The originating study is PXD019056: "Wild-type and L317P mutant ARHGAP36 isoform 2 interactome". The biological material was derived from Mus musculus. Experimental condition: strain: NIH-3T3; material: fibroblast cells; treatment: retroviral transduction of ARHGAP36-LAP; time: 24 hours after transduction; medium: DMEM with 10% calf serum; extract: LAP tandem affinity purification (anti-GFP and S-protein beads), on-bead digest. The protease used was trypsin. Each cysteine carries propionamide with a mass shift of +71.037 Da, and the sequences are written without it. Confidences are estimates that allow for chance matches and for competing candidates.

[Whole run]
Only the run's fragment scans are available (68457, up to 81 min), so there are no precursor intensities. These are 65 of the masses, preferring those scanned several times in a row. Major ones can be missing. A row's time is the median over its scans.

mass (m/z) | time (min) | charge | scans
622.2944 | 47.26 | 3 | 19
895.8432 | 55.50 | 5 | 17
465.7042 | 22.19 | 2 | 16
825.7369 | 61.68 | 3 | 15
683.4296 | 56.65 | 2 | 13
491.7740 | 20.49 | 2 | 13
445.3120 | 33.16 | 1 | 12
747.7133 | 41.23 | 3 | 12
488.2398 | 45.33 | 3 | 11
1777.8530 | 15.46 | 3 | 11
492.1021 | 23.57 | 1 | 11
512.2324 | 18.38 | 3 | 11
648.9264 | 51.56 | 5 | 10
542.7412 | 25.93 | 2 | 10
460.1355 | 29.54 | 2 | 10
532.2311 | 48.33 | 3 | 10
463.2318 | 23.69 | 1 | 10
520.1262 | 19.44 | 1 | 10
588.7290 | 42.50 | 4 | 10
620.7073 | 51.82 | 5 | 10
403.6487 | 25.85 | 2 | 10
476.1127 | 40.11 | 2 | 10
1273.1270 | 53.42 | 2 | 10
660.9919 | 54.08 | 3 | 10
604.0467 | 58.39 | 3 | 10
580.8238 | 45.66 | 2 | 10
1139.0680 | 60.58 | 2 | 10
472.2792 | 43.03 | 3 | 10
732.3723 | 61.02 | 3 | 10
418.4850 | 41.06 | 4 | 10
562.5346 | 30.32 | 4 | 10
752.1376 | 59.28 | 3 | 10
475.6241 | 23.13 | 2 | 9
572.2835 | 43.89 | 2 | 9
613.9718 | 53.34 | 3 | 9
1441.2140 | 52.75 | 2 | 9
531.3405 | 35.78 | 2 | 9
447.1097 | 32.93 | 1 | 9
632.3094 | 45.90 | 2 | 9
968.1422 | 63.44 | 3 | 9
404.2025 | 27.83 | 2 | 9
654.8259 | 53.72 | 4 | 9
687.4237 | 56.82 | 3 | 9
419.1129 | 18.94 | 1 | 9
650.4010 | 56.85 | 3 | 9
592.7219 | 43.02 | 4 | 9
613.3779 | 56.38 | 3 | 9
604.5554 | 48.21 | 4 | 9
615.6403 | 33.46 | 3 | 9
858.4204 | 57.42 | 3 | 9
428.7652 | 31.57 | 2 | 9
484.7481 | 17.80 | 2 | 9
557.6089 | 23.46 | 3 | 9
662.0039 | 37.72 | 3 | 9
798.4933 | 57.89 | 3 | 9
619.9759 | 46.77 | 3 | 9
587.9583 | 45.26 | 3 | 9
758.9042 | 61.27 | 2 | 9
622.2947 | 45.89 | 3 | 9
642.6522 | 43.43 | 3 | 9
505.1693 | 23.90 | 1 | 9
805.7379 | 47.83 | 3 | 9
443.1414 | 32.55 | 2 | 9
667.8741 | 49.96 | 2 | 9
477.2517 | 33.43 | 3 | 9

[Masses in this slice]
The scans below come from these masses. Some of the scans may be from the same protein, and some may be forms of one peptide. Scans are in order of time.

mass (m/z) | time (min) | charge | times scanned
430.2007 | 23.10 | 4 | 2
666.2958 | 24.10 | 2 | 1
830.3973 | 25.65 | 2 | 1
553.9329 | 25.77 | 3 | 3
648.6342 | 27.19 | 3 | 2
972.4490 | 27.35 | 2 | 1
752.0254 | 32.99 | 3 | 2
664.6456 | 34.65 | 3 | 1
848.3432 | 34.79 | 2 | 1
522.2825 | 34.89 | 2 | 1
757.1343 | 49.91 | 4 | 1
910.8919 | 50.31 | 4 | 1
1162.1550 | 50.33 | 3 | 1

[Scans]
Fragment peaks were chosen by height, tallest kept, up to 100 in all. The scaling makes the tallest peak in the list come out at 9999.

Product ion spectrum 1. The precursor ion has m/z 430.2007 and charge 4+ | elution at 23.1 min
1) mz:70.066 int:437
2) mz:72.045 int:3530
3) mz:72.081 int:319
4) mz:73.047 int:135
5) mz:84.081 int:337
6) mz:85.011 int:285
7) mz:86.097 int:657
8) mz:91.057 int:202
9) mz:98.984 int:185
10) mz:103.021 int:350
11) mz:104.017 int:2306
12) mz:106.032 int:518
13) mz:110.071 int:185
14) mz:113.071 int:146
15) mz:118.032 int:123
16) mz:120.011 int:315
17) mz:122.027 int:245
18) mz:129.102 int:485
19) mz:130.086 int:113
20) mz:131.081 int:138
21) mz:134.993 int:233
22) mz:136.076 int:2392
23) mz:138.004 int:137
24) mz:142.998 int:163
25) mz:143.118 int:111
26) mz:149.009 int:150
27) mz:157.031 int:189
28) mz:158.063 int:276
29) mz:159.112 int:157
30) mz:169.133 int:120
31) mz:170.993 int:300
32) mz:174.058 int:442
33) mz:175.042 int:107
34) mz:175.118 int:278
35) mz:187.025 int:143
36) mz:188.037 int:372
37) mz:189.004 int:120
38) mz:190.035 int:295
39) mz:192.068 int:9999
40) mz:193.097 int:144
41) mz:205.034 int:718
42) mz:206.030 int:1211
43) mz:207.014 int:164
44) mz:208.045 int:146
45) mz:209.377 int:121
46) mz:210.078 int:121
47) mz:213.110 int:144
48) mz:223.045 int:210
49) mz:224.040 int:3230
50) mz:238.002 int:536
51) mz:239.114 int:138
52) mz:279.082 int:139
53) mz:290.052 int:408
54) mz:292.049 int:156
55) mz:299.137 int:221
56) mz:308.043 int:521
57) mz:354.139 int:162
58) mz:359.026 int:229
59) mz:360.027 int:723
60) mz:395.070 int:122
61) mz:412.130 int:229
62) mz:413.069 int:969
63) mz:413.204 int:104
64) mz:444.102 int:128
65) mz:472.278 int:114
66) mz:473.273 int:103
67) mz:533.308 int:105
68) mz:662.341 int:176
Assignment: THDVGGYYYEKTER - 0.90
Source protein: Microtubule-associated protein 1B (Map1b, P14873)
Ion assignments:
- y1, 175.118
- y4, 533.308
- y5, 662.341
- y6(2+), 413.204
- b2, 239.114
- b3, 354.139
- immonium V, 72.081
- immonium K-NH3, 84.081
- immonium H, 110.071
- immonium Y, 136.076

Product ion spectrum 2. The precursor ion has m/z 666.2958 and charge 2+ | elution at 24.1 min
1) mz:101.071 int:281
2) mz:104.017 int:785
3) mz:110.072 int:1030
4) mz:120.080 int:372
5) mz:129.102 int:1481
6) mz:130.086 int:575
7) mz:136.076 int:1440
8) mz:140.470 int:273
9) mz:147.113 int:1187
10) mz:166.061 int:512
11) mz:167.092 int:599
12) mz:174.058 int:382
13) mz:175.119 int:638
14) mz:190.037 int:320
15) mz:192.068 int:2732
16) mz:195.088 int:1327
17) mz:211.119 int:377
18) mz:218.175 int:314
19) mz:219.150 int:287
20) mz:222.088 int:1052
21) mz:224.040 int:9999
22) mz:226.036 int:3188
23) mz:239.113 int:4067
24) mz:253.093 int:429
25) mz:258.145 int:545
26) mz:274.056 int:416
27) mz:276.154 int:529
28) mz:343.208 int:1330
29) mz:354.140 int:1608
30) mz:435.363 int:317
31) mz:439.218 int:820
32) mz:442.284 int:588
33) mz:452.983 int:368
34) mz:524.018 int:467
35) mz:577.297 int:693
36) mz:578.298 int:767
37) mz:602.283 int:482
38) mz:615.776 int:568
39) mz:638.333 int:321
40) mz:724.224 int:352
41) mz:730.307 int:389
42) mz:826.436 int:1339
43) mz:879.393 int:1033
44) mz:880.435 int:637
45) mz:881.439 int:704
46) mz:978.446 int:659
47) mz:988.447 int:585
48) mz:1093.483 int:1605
Relative to scan 1, the neutral mass is about 386.20 Da lighter. The peaks in common include scan 1's b2 and b3. Shifted by that mass: scan 1's y4 to 147.113 (y1 here).
Assignment: THDVGGYYYEK - 0.99
Source protein: Microtubule-associated protein 1B (Map1b, P14873)
Ion assignments:
- y1, 147.113
- y2, 276.154
- y3, 439.218
- y4, 602.283
- y7, 879.393
- y8, 978.446
- y9, 1093.483
- y10(2+), 615.776
- b2, 239.113
- b3, 354.140
- b7, 730.307
- y1-H2O, 129.102
- y1-NH3, 130.086
- y2-H2O, 258.145
- a2, 211.119
- immonium H, 110.072
- immonium Y, 136.076

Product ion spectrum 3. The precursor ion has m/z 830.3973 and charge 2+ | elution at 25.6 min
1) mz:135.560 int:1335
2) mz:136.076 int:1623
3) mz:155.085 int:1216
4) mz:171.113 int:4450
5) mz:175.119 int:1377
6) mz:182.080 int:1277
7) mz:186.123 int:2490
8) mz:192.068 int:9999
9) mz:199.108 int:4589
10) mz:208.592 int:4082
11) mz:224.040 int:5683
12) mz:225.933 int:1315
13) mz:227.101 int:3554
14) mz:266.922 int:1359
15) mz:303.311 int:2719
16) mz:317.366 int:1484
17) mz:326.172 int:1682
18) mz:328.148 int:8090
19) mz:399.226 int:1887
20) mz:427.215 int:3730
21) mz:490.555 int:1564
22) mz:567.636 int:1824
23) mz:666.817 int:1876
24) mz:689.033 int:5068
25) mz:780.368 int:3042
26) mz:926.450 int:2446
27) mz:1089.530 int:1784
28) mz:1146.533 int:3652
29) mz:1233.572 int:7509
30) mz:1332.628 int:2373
Assignment: TPEVSGYTYEKTER - 0.99
Source protein: Microtubule-associated protein 1B (Map1b, P14873)
Ion assignments:
- y1, 175.119
- y7, 926.450
- y8, 1089.530
- y9, 1146.533
- y10, 1233.572
- y11, 1332.628
- y11(2+), 666.817
- b2, 199.108
- b3, 328.148
- b4, 427.215
- a2, 171.113
- internal PE, 227.101
- immonium Y, 136.076

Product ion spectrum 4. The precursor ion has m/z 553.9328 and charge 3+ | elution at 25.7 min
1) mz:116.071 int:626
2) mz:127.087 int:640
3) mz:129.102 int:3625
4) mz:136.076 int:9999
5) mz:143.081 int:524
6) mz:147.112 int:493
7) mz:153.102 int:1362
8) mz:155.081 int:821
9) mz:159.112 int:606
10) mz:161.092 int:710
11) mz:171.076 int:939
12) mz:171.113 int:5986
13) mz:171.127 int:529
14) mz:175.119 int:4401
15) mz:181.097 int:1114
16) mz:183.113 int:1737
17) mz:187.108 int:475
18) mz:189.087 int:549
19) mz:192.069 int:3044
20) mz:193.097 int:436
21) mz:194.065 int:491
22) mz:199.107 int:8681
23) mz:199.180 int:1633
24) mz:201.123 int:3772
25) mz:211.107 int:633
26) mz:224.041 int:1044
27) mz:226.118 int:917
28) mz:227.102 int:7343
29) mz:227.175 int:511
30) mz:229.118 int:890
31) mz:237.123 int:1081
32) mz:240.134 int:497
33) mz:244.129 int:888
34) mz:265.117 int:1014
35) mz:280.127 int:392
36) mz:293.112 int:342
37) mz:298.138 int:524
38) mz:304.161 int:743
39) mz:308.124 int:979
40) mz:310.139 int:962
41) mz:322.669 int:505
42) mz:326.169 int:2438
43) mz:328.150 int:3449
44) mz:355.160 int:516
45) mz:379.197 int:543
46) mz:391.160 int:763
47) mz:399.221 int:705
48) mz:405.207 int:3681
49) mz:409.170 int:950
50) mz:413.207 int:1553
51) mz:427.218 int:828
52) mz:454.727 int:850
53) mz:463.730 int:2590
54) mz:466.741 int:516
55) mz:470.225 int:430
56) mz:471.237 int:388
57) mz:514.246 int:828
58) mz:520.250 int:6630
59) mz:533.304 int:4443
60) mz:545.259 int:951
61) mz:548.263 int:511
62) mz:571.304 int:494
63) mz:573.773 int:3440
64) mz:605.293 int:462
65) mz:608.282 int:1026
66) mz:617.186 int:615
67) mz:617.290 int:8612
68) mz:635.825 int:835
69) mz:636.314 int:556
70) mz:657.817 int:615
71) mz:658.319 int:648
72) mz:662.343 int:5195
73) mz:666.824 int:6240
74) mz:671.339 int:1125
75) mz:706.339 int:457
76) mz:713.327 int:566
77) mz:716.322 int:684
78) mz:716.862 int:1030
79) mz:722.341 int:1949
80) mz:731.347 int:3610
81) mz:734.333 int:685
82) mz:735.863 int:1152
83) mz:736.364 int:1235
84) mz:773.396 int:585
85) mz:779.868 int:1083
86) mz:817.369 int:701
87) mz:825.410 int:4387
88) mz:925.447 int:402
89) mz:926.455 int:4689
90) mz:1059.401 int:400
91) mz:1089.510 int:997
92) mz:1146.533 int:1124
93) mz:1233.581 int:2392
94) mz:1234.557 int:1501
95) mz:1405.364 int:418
The same neutral mass as scan 3, in a different charge state and at about the same time. Shared peaks include that scan's b3, b4, y1, y7, y8, y9, y10 and y11(2+).
Assignment: TPEVSGYTYEKTER - 0.99
Source protein: Microtubule-associated protein 1B (Map1b, P14873)
Ion assignments:
- y1, 175.119
- y2, 304.161
- y3, 405.207
- y4, 533.304
- y5, 662.343
- y6, 825.410
- y6(2+), 413.207
- y7, 926.455
- y7(2+), 463.730
- y8, 1089.510
- y8(2+), 545.259
- y9, 1146.533
- y9(2+), 573.773
- y10, 1233.581
- y10(2+), 617.290
- y11(2+), 666.824
- y12(2+), 731.347
- y13(2+), 779.868
- y13(3+), 520.250
- b2, 199.107
- b3, 328.150
- b4, 427.218
- b5, 514.246
- b7, 734.333
- y5-H2O(2+), 322.669
- y7-H2O(2+), 454.727
- y10-H2O(2+), 608.282
- y11-H2O(2+), 657.817
- y11-NH3(2+), 658.319
- y12-H2O(2+), 722.341
- b2-H2O, 181.097
- b3-H2O, 310.139
- b7-H2O, 716.322
- b8-H2O, 817.369
- a2, 171.113
- a4, 399.221
- a7, 706.339
- prec-NH3(3+), 548.263
- internal VS-CO, 159.112
- internal VS, 187.108
- internal EV-CO, 201.123
- internal EV-H2O, 211.107
- internal VSG-H2O, 226.118
- internal PE, 227.102
- internal EV, 229.118
- internal YT-CO, 237.123
- internal VSG, 244.129
- internal YT, 265.117
- internal YE, 293.112
- internal SGY, 308.124
- internal PEV, 326.169
- internal SGYT, 409.170
- internal PEVSG, 470.225
- immonium Y, 136.076

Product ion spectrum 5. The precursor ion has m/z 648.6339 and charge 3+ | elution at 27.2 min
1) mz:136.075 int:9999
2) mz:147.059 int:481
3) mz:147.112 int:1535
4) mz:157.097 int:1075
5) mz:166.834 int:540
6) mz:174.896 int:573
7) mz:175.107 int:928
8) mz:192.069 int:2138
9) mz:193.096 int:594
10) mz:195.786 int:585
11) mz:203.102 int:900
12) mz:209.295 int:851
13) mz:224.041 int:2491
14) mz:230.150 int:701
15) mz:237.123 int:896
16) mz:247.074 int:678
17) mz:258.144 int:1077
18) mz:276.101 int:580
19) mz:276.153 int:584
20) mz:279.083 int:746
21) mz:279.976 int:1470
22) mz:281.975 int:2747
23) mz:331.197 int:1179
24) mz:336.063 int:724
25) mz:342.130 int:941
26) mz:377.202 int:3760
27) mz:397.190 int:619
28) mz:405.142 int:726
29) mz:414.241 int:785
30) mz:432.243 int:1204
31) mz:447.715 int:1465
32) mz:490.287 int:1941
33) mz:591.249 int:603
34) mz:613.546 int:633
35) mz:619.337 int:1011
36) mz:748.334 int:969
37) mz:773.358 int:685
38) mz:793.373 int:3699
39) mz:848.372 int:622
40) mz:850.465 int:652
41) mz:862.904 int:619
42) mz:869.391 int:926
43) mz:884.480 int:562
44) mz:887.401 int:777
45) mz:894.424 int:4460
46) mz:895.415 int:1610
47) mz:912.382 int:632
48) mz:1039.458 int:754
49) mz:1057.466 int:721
Assignment: TTKTPEDGGYTCEITEK - 0.99
Source protein: a variant or close relative of Microtubule-associated protein 1B (Map1b, P14873)
Ion assignments:
- y1, 147.112
- y2, 276.153
- y3, 377.202
- y4, 490.287
- y5, 619.337
- y6, 793.373
- y6(2+), 397.190
- y7, 894.424
- y7(2+), 447.715
- b2, 203.102
- b3, 331.197
- b4, 432.243
- b7, 773.358
- b9, 887.401
- y2-H2O, 258.144
- y8-H2O, 1039.458
- b3-H2O(2+), 157.097
- b9-H2O, 869.391
- a2, 175.107
- internal TK, 230.150
- internal TC, 276.101
- internal PED, 342.130
- internal TCE, 405.142
- immonium Y, 136.075

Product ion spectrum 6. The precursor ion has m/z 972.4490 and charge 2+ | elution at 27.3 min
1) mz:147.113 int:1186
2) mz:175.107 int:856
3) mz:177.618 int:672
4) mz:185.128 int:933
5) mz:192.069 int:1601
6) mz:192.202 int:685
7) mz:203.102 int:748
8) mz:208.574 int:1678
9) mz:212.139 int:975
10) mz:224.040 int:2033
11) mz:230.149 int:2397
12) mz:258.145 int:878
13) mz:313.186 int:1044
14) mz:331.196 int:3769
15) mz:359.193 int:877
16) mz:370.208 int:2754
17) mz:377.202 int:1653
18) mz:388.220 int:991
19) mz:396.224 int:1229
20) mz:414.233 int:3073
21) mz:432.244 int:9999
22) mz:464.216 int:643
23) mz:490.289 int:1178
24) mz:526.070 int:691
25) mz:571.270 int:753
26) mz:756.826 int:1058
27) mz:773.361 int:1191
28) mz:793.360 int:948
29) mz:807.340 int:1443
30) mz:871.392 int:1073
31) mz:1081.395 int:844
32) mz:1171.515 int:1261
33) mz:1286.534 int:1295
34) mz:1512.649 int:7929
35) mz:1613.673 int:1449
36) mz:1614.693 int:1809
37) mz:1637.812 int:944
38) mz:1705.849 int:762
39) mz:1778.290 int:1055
The same neutral mass as scan 5, in a different charge state and at about the same time. The peaks in common include that scan's b2, b3, b4, b7, y1, y3, y4 and y6.
Assignment: TTKTPEDGGYTCEITEK - 0.99
Source protein: a variant or close relative of Microtubule-associated protein 1B (Map1b, P14873)
Ion assignments:
- y1, 147.113
- y3, 377.202
- y4, 490.289
- y6, 793.360
- y10, 1171.515
- y11, 1286.534
- y13, 1512.649
- y13(2+), 756.826
- y14, 1613.673
- y14(2+), 807.340
- y15(2+), 871.392
- b2, 203.102
- b3, 331.196
- b4, 432.244
- b7, 773.361
- y2-H2O, 258.145
- y3-H2O, 359.193
- b3-H2O, 313.186
- b4-H2O, 414.233
- a2, 175.107
- internal TK-H2O, 212.139
- internal TK, 230.149

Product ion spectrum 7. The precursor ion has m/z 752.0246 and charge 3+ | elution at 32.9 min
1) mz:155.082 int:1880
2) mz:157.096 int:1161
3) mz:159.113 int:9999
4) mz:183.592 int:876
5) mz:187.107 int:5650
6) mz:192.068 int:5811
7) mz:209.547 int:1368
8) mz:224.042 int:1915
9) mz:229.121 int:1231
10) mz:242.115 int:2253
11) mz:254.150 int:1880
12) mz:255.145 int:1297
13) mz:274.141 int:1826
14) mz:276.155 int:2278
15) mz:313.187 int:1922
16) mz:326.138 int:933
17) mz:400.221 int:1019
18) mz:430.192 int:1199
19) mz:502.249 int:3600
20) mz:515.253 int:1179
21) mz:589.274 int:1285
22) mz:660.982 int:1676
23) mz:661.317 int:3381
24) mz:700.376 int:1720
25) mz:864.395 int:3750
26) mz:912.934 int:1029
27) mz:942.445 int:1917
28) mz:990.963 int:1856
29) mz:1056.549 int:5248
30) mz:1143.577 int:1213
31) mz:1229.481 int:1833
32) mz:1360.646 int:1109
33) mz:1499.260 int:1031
Assignment: SVSPGVTQAVVEEHCASPEEK - 0.90
Source protein: Microtubule-associated protein 1B (Map1b, P14873)
Ion assignments:
- y2, 276.155
- y4, 502.249
- y5, 589.274
- y15(2+), 864.395
- y17(2+), 942.445
- y18(2+), 990.963
- y18(3+), 660.982
- b2, 187.107
- b3, 274.141
- a2, 159.113
- internal PG, 155.082
- internal GV, 157.096
- internal SPG, 242.115
- internal PGV, 254.150
- internal VTQA, 400.221
- y18(3+) M+1, 661.317

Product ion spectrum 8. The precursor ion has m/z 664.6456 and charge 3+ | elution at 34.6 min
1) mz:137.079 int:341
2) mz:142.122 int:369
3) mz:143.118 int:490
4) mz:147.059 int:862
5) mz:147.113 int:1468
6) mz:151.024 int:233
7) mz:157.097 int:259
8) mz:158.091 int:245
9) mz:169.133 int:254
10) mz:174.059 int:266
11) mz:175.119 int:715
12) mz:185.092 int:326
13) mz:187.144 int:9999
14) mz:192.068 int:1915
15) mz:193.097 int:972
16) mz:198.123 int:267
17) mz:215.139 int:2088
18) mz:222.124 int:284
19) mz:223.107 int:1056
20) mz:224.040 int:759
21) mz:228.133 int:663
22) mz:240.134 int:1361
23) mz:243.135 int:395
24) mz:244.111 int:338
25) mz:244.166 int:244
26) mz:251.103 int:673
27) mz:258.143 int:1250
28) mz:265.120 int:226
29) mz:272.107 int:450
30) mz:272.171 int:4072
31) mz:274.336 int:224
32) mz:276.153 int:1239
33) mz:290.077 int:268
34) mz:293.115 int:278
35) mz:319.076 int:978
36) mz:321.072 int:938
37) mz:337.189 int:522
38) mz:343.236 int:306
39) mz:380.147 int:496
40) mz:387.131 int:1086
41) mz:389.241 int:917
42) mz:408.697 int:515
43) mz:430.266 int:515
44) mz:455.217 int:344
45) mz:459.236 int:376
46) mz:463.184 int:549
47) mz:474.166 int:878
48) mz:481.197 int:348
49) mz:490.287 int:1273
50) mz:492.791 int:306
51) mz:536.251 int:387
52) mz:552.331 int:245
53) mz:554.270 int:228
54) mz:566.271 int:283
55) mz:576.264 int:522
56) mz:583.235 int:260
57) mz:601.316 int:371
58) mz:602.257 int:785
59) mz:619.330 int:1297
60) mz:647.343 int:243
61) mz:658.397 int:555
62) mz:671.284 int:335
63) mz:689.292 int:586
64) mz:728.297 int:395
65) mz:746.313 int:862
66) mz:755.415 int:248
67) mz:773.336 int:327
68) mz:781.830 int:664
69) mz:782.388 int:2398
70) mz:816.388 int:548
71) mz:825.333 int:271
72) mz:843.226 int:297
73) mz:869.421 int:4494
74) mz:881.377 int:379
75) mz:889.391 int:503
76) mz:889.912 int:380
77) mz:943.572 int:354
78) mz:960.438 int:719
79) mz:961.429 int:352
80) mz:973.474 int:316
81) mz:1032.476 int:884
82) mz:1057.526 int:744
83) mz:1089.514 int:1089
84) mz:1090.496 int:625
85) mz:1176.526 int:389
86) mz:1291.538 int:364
Assignment: TIKSPCDSGYSYETIEK - 0.99
Source protein: Microtubule-associated protein 1B (Map1b, P14873)
Ion assignments:
- y1, 147.113
- y2, 276.153
- y3, 389.241
- y4, 490.287
- y5, 619.330
- y6, 782.388
- y7, 869.421
- y8, 1032.476
- y9, 1089.514
- y10, 1176.526
- y13(2+), 781.830
- y15(2+), 889.391
- b2, 215.139
- b3, 343.236
- b4, 430.266
- b7, 816.388
- b7(2+), 408.697
- b9, 960.438
- y2-H2O, 258.143
- y5-H2O, 601.316
- y9-H2O(2+), 536.251
- y13-NH3(2+), 773.336
- a2, 187.144
- internal SP-CO, 157.097
- internal SP, 185.092
- internal YS-CO, 223.107
- internal IE, 243.135
- internal PC-CO, 244.111
- internal YS, 251.103
- internal PC, 272.107
- internal CD, 290.077
- internal YE, 293.115
- internal PCD, 387.131
- internal SPCD, 474.166

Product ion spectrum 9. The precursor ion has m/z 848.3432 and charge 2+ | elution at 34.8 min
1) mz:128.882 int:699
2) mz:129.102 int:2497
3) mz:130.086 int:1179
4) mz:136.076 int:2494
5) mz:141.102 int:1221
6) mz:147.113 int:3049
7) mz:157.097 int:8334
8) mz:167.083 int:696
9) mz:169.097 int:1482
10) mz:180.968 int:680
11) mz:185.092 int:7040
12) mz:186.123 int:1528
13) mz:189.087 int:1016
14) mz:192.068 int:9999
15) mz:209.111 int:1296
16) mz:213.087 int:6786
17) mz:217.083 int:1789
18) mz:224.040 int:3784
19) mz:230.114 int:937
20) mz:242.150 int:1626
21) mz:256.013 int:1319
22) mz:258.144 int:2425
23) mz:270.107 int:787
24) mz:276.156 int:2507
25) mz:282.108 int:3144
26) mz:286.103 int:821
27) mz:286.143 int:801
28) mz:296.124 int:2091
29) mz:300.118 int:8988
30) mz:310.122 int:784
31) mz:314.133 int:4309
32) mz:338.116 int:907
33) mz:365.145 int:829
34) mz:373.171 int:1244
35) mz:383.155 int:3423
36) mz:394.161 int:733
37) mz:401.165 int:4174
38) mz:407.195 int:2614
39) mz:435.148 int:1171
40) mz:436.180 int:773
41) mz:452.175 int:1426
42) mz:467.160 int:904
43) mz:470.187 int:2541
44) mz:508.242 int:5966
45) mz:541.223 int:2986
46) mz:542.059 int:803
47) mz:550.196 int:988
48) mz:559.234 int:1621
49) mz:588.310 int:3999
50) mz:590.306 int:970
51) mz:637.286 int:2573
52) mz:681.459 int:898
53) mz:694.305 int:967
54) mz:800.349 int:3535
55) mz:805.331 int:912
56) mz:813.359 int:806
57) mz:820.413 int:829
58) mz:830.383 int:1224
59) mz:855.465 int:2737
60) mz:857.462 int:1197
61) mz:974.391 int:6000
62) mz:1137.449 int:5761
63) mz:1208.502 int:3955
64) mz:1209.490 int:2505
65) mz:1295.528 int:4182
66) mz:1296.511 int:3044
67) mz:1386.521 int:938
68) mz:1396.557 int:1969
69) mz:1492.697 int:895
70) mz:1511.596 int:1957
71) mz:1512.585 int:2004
Assignment: SPDTSAYCYETMEK - 0.99
Source protein: Microtubule-associated protein 1B (Map1b, P14873)
Ion assignments:
- y1, 147.113
- y2, 276.156
- y3, 407.195
- y4, 508.242
- y5, 637.286
- y6, 800.349
- y7, 974.391
- y8, 1137.449
- y9, 1208.502
- y10, 1295.528
- y11, 1396.557
- y12, 1511.596
- b2, 185.092
- b3, 300.118
- b4, 401.165
- b6, 559.234
- y1-H2O, 129.102
- y1-NH3, 130.086
- y2-H2O, 258.144
- b2-H2O, 167.083
- b3-H2O, 282.108
- b4-H2O, 383.155
- b5-H2O, 470.187
- b6-H2O, 541.223
- a2, 157.097
- a4, 373.171
- internal TS, 189.087
- internal PD, 213.087
- internal DT, 217.083
- internal PDT-H2O, 296.124
- internal YC-CO, 310.122
- internal PDT, 314.133
- internal YC, 338.116
- internal YET, 394.161
- internal CYE, 467.160
- immonium Y, 136.076

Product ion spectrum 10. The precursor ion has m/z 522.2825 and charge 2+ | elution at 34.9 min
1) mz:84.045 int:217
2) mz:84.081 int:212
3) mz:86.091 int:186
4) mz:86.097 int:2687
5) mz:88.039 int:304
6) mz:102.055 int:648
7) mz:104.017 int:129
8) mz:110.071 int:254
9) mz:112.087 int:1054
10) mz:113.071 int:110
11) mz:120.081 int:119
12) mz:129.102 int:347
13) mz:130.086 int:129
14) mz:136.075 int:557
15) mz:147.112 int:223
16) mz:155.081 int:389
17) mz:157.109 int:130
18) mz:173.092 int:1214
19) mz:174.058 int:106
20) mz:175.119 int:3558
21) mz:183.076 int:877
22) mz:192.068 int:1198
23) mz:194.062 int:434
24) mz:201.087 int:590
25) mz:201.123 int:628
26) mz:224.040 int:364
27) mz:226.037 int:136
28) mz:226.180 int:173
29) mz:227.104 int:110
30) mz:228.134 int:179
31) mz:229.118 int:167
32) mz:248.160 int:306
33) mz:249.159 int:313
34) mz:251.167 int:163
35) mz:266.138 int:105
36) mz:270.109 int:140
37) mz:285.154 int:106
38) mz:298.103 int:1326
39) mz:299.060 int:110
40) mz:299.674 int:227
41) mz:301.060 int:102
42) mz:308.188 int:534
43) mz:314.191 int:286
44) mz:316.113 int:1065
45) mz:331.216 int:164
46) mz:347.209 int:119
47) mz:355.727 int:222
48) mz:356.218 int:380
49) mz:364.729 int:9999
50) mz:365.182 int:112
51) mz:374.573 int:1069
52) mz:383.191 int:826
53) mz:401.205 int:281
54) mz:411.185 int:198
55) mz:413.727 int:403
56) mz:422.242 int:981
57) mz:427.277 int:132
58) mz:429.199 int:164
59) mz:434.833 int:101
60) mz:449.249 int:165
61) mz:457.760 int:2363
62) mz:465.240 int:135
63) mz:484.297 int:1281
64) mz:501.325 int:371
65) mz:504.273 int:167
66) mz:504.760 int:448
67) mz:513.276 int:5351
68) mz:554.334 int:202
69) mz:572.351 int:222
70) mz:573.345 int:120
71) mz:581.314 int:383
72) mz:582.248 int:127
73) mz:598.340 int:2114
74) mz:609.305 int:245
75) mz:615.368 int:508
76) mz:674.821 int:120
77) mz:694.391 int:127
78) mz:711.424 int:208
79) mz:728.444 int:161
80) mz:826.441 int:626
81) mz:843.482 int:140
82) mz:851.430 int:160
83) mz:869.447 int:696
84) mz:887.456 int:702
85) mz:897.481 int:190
Assignment: EADINGLRR - 0.99
Source protein: Keratin, type I cytoskeletal 10 (KRT10, P13645, Homo sapiens) (or a close relative), a common contaminant
Ion assignments:
- y1, 175.119
- y2, 331.216
- y4, 501.325
- y4(2+), 251.167
- y5, 615.368
- y5(2+), 308.188
- y6, 728.444
- y6(2+), 364.729
- y7, 843.482
- y7(2+), 422.242
- y8(2+), 457.760
- b2, 201.087
- b3, 316.113
- b4, 429.199
- b8, 869.447
- y1-H2O, 157.109
- y2-NH3, 314.191
- y3-NH3, 427.277
- y4-NH3, 484.297
- y5-NH3, 598.340
- y5-NH3(2+), 299.674
- y6-NH3, 711.424
- y6-NH3(2+), 356.218
- y7-NH3(2+), 413.727
- y8-NH3, 897.481
- y8-NH3(2+), 449.249
- b2-H2O, 183.076
- b3-H2O, 298.103
- b4-H2O, 411.185
- b6-H2O, 582.248
- b8-H2O, 851.430
- a1, 102.055
- a2, 173.092
- a4, 401.205
- prec-H2O(2+), 513.276
- internal DI-CO, 201.123
- internal IN, 228.134
- internal DI, 229.118
- internal ING, 285.154
- immonium E-H2O, 84.045
- immonium L/I, 86.097
- immonium D, 88.039
- immonium R-NH3, 112.087

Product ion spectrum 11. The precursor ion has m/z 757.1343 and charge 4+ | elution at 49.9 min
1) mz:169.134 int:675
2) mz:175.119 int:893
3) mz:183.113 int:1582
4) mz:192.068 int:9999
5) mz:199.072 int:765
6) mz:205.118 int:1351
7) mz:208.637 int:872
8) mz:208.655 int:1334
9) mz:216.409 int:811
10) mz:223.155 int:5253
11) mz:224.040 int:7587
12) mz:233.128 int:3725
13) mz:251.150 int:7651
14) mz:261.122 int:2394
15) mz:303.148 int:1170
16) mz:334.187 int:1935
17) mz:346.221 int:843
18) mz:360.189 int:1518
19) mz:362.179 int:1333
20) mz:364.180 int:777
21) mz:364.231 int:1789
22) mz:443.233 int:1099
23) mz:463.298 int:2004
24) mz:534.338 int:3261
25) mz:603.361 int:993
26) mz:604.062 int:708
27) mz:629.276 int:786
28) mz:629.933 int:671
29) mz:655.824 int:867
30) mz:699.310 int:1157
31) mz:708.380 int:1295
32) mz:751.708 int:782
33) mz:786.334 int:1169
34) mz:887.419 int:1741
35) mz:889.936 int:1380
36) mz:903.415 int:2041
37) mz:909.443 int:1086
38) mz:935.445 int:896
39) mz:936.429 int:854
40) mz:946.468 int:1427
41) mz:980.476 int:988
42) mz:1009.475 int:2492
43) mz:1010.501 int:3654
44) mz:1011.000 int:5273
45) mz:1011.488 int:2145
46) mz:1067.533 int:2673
Assignment: unknown

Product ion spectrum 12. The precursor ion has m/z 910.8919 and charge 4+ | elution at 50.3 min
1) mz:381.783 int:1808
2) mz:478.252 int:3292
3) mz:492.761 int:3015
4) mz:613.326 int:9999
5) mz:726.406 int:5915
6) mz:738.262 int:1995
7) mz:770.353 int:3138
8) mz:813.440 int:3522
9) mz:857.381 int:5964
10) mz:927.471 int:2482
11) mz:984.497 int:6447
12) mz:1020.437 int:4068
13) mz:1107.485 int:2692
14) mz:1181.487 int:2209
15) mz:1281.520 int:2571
Assignment: RLLDDISNGYDDTEDGGHTLGDCSYSYETTEK - 0.90
Source protein: Microtubule-associated protein 1B (Map1b, P14873)
Ion assignments:
- y4, 478.252
- y6, 770.353
- y7, 857.381
- y8, 1020.437
- y9, 1107.485
- y10, 1281.520
- b5, 613.326
- b6, 726.406
- b7, 813.440
- b8, 927.471
- b9, 984.497
- b9(2+), 492.761
- y21-NH3(2+), 1181.487

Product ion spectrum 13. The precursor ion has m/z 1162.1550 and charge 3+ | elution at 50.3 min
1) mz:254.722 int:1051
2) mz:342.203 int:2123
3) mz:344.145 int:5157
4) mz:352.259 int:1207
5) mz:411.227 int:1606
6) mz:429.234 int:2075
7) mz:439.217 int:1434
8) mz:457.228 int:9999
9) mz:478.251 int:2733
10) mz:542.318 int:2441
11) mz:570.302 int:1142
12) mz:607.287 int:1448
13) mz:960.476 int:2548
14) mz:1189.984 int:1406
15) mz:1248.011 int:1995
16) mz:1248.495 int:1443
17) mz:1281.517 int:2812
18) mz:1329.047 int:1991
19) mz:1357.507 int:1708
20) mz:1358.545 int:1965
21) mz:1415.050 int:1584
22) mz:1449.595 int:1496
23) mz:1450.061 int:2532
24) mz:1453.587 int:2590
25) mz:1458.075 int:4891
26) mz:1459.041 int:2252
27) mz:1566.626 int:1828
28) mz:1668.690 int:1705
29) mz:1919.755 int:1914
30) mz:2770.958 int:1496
Relative to scan 12, the neutral mass is about 156.10 Da lighter. Recurring here: that scan's y4 and y10. Moved by the same mass: scan 12's b5 to 457.228 (b4 here), b6 to 570.302 (b5 here).
Assignment: LLDDISNGYDDTEDGGHTLGDCSYSYETTEK - 0.90
Source protein: Microtubule-associated protein 1B (Map1b, P14873)
Ion assignments:
- y4, 478.251
- y5, 607.287
- y10, 1281.517
- y12, 1453.587
- y21(2+), 1189.984
- y23(2+), 1329.047
- y26(2+), 1458.075
- b3, 342.203
- b4, 457.228
- b5, 570.302
- b14, 1566.626
- b4-H2O, 439.217
- a4, 429.234
- a5, 542.318
- internal LDD, 344.145

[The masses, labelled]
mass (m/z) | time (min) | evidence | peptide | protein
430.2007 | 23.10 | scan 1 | THDVGGYYYEKTER | Map1b
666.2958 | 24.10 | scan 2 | THDVGGYYYEK | Map1b
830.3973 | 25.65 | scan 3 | TPEVSGYTYEKTER | Map1b
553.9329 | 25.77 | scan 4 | TPEVSGYTYEKTER | Map1b
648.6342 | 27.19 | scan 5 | TTKTPEDGGYTCEITEK | a variant or close relative of Map1b
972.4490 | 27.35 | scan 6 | TTKTPEDGGYTCEITEK | a variant or close relative of Map1b
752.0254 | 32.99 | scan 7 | SVSPGVTQAVVEEHCASPEEK | Map1b
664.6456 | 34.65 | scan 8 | TIKSPCDSGYSYETIEK | Map1b
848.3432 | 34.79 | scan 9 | SPDTSAYCYETMEK | Map1b
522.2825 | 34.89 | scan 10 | EADINGLRR | KRT10 of Homo sapiens (or a close relative), a contaminant
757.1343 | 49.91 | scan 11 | no label | -
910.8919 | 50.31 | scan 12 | RLLDDISNGYDDTEDGGHTLGDCSYSYETTEK | Map1b
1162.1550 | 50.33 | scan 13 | LLDDISNGYDDTEDGGHTLGDCSYSYETTEK | Map1b

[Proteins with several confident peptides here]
- Scans 1, 2, 3, 4, 5, 6, 7, 8, 9, 12 and 13: 9 peptides of Microtubule-associated protein 1B (Map1b, P14873) or of its close relatives.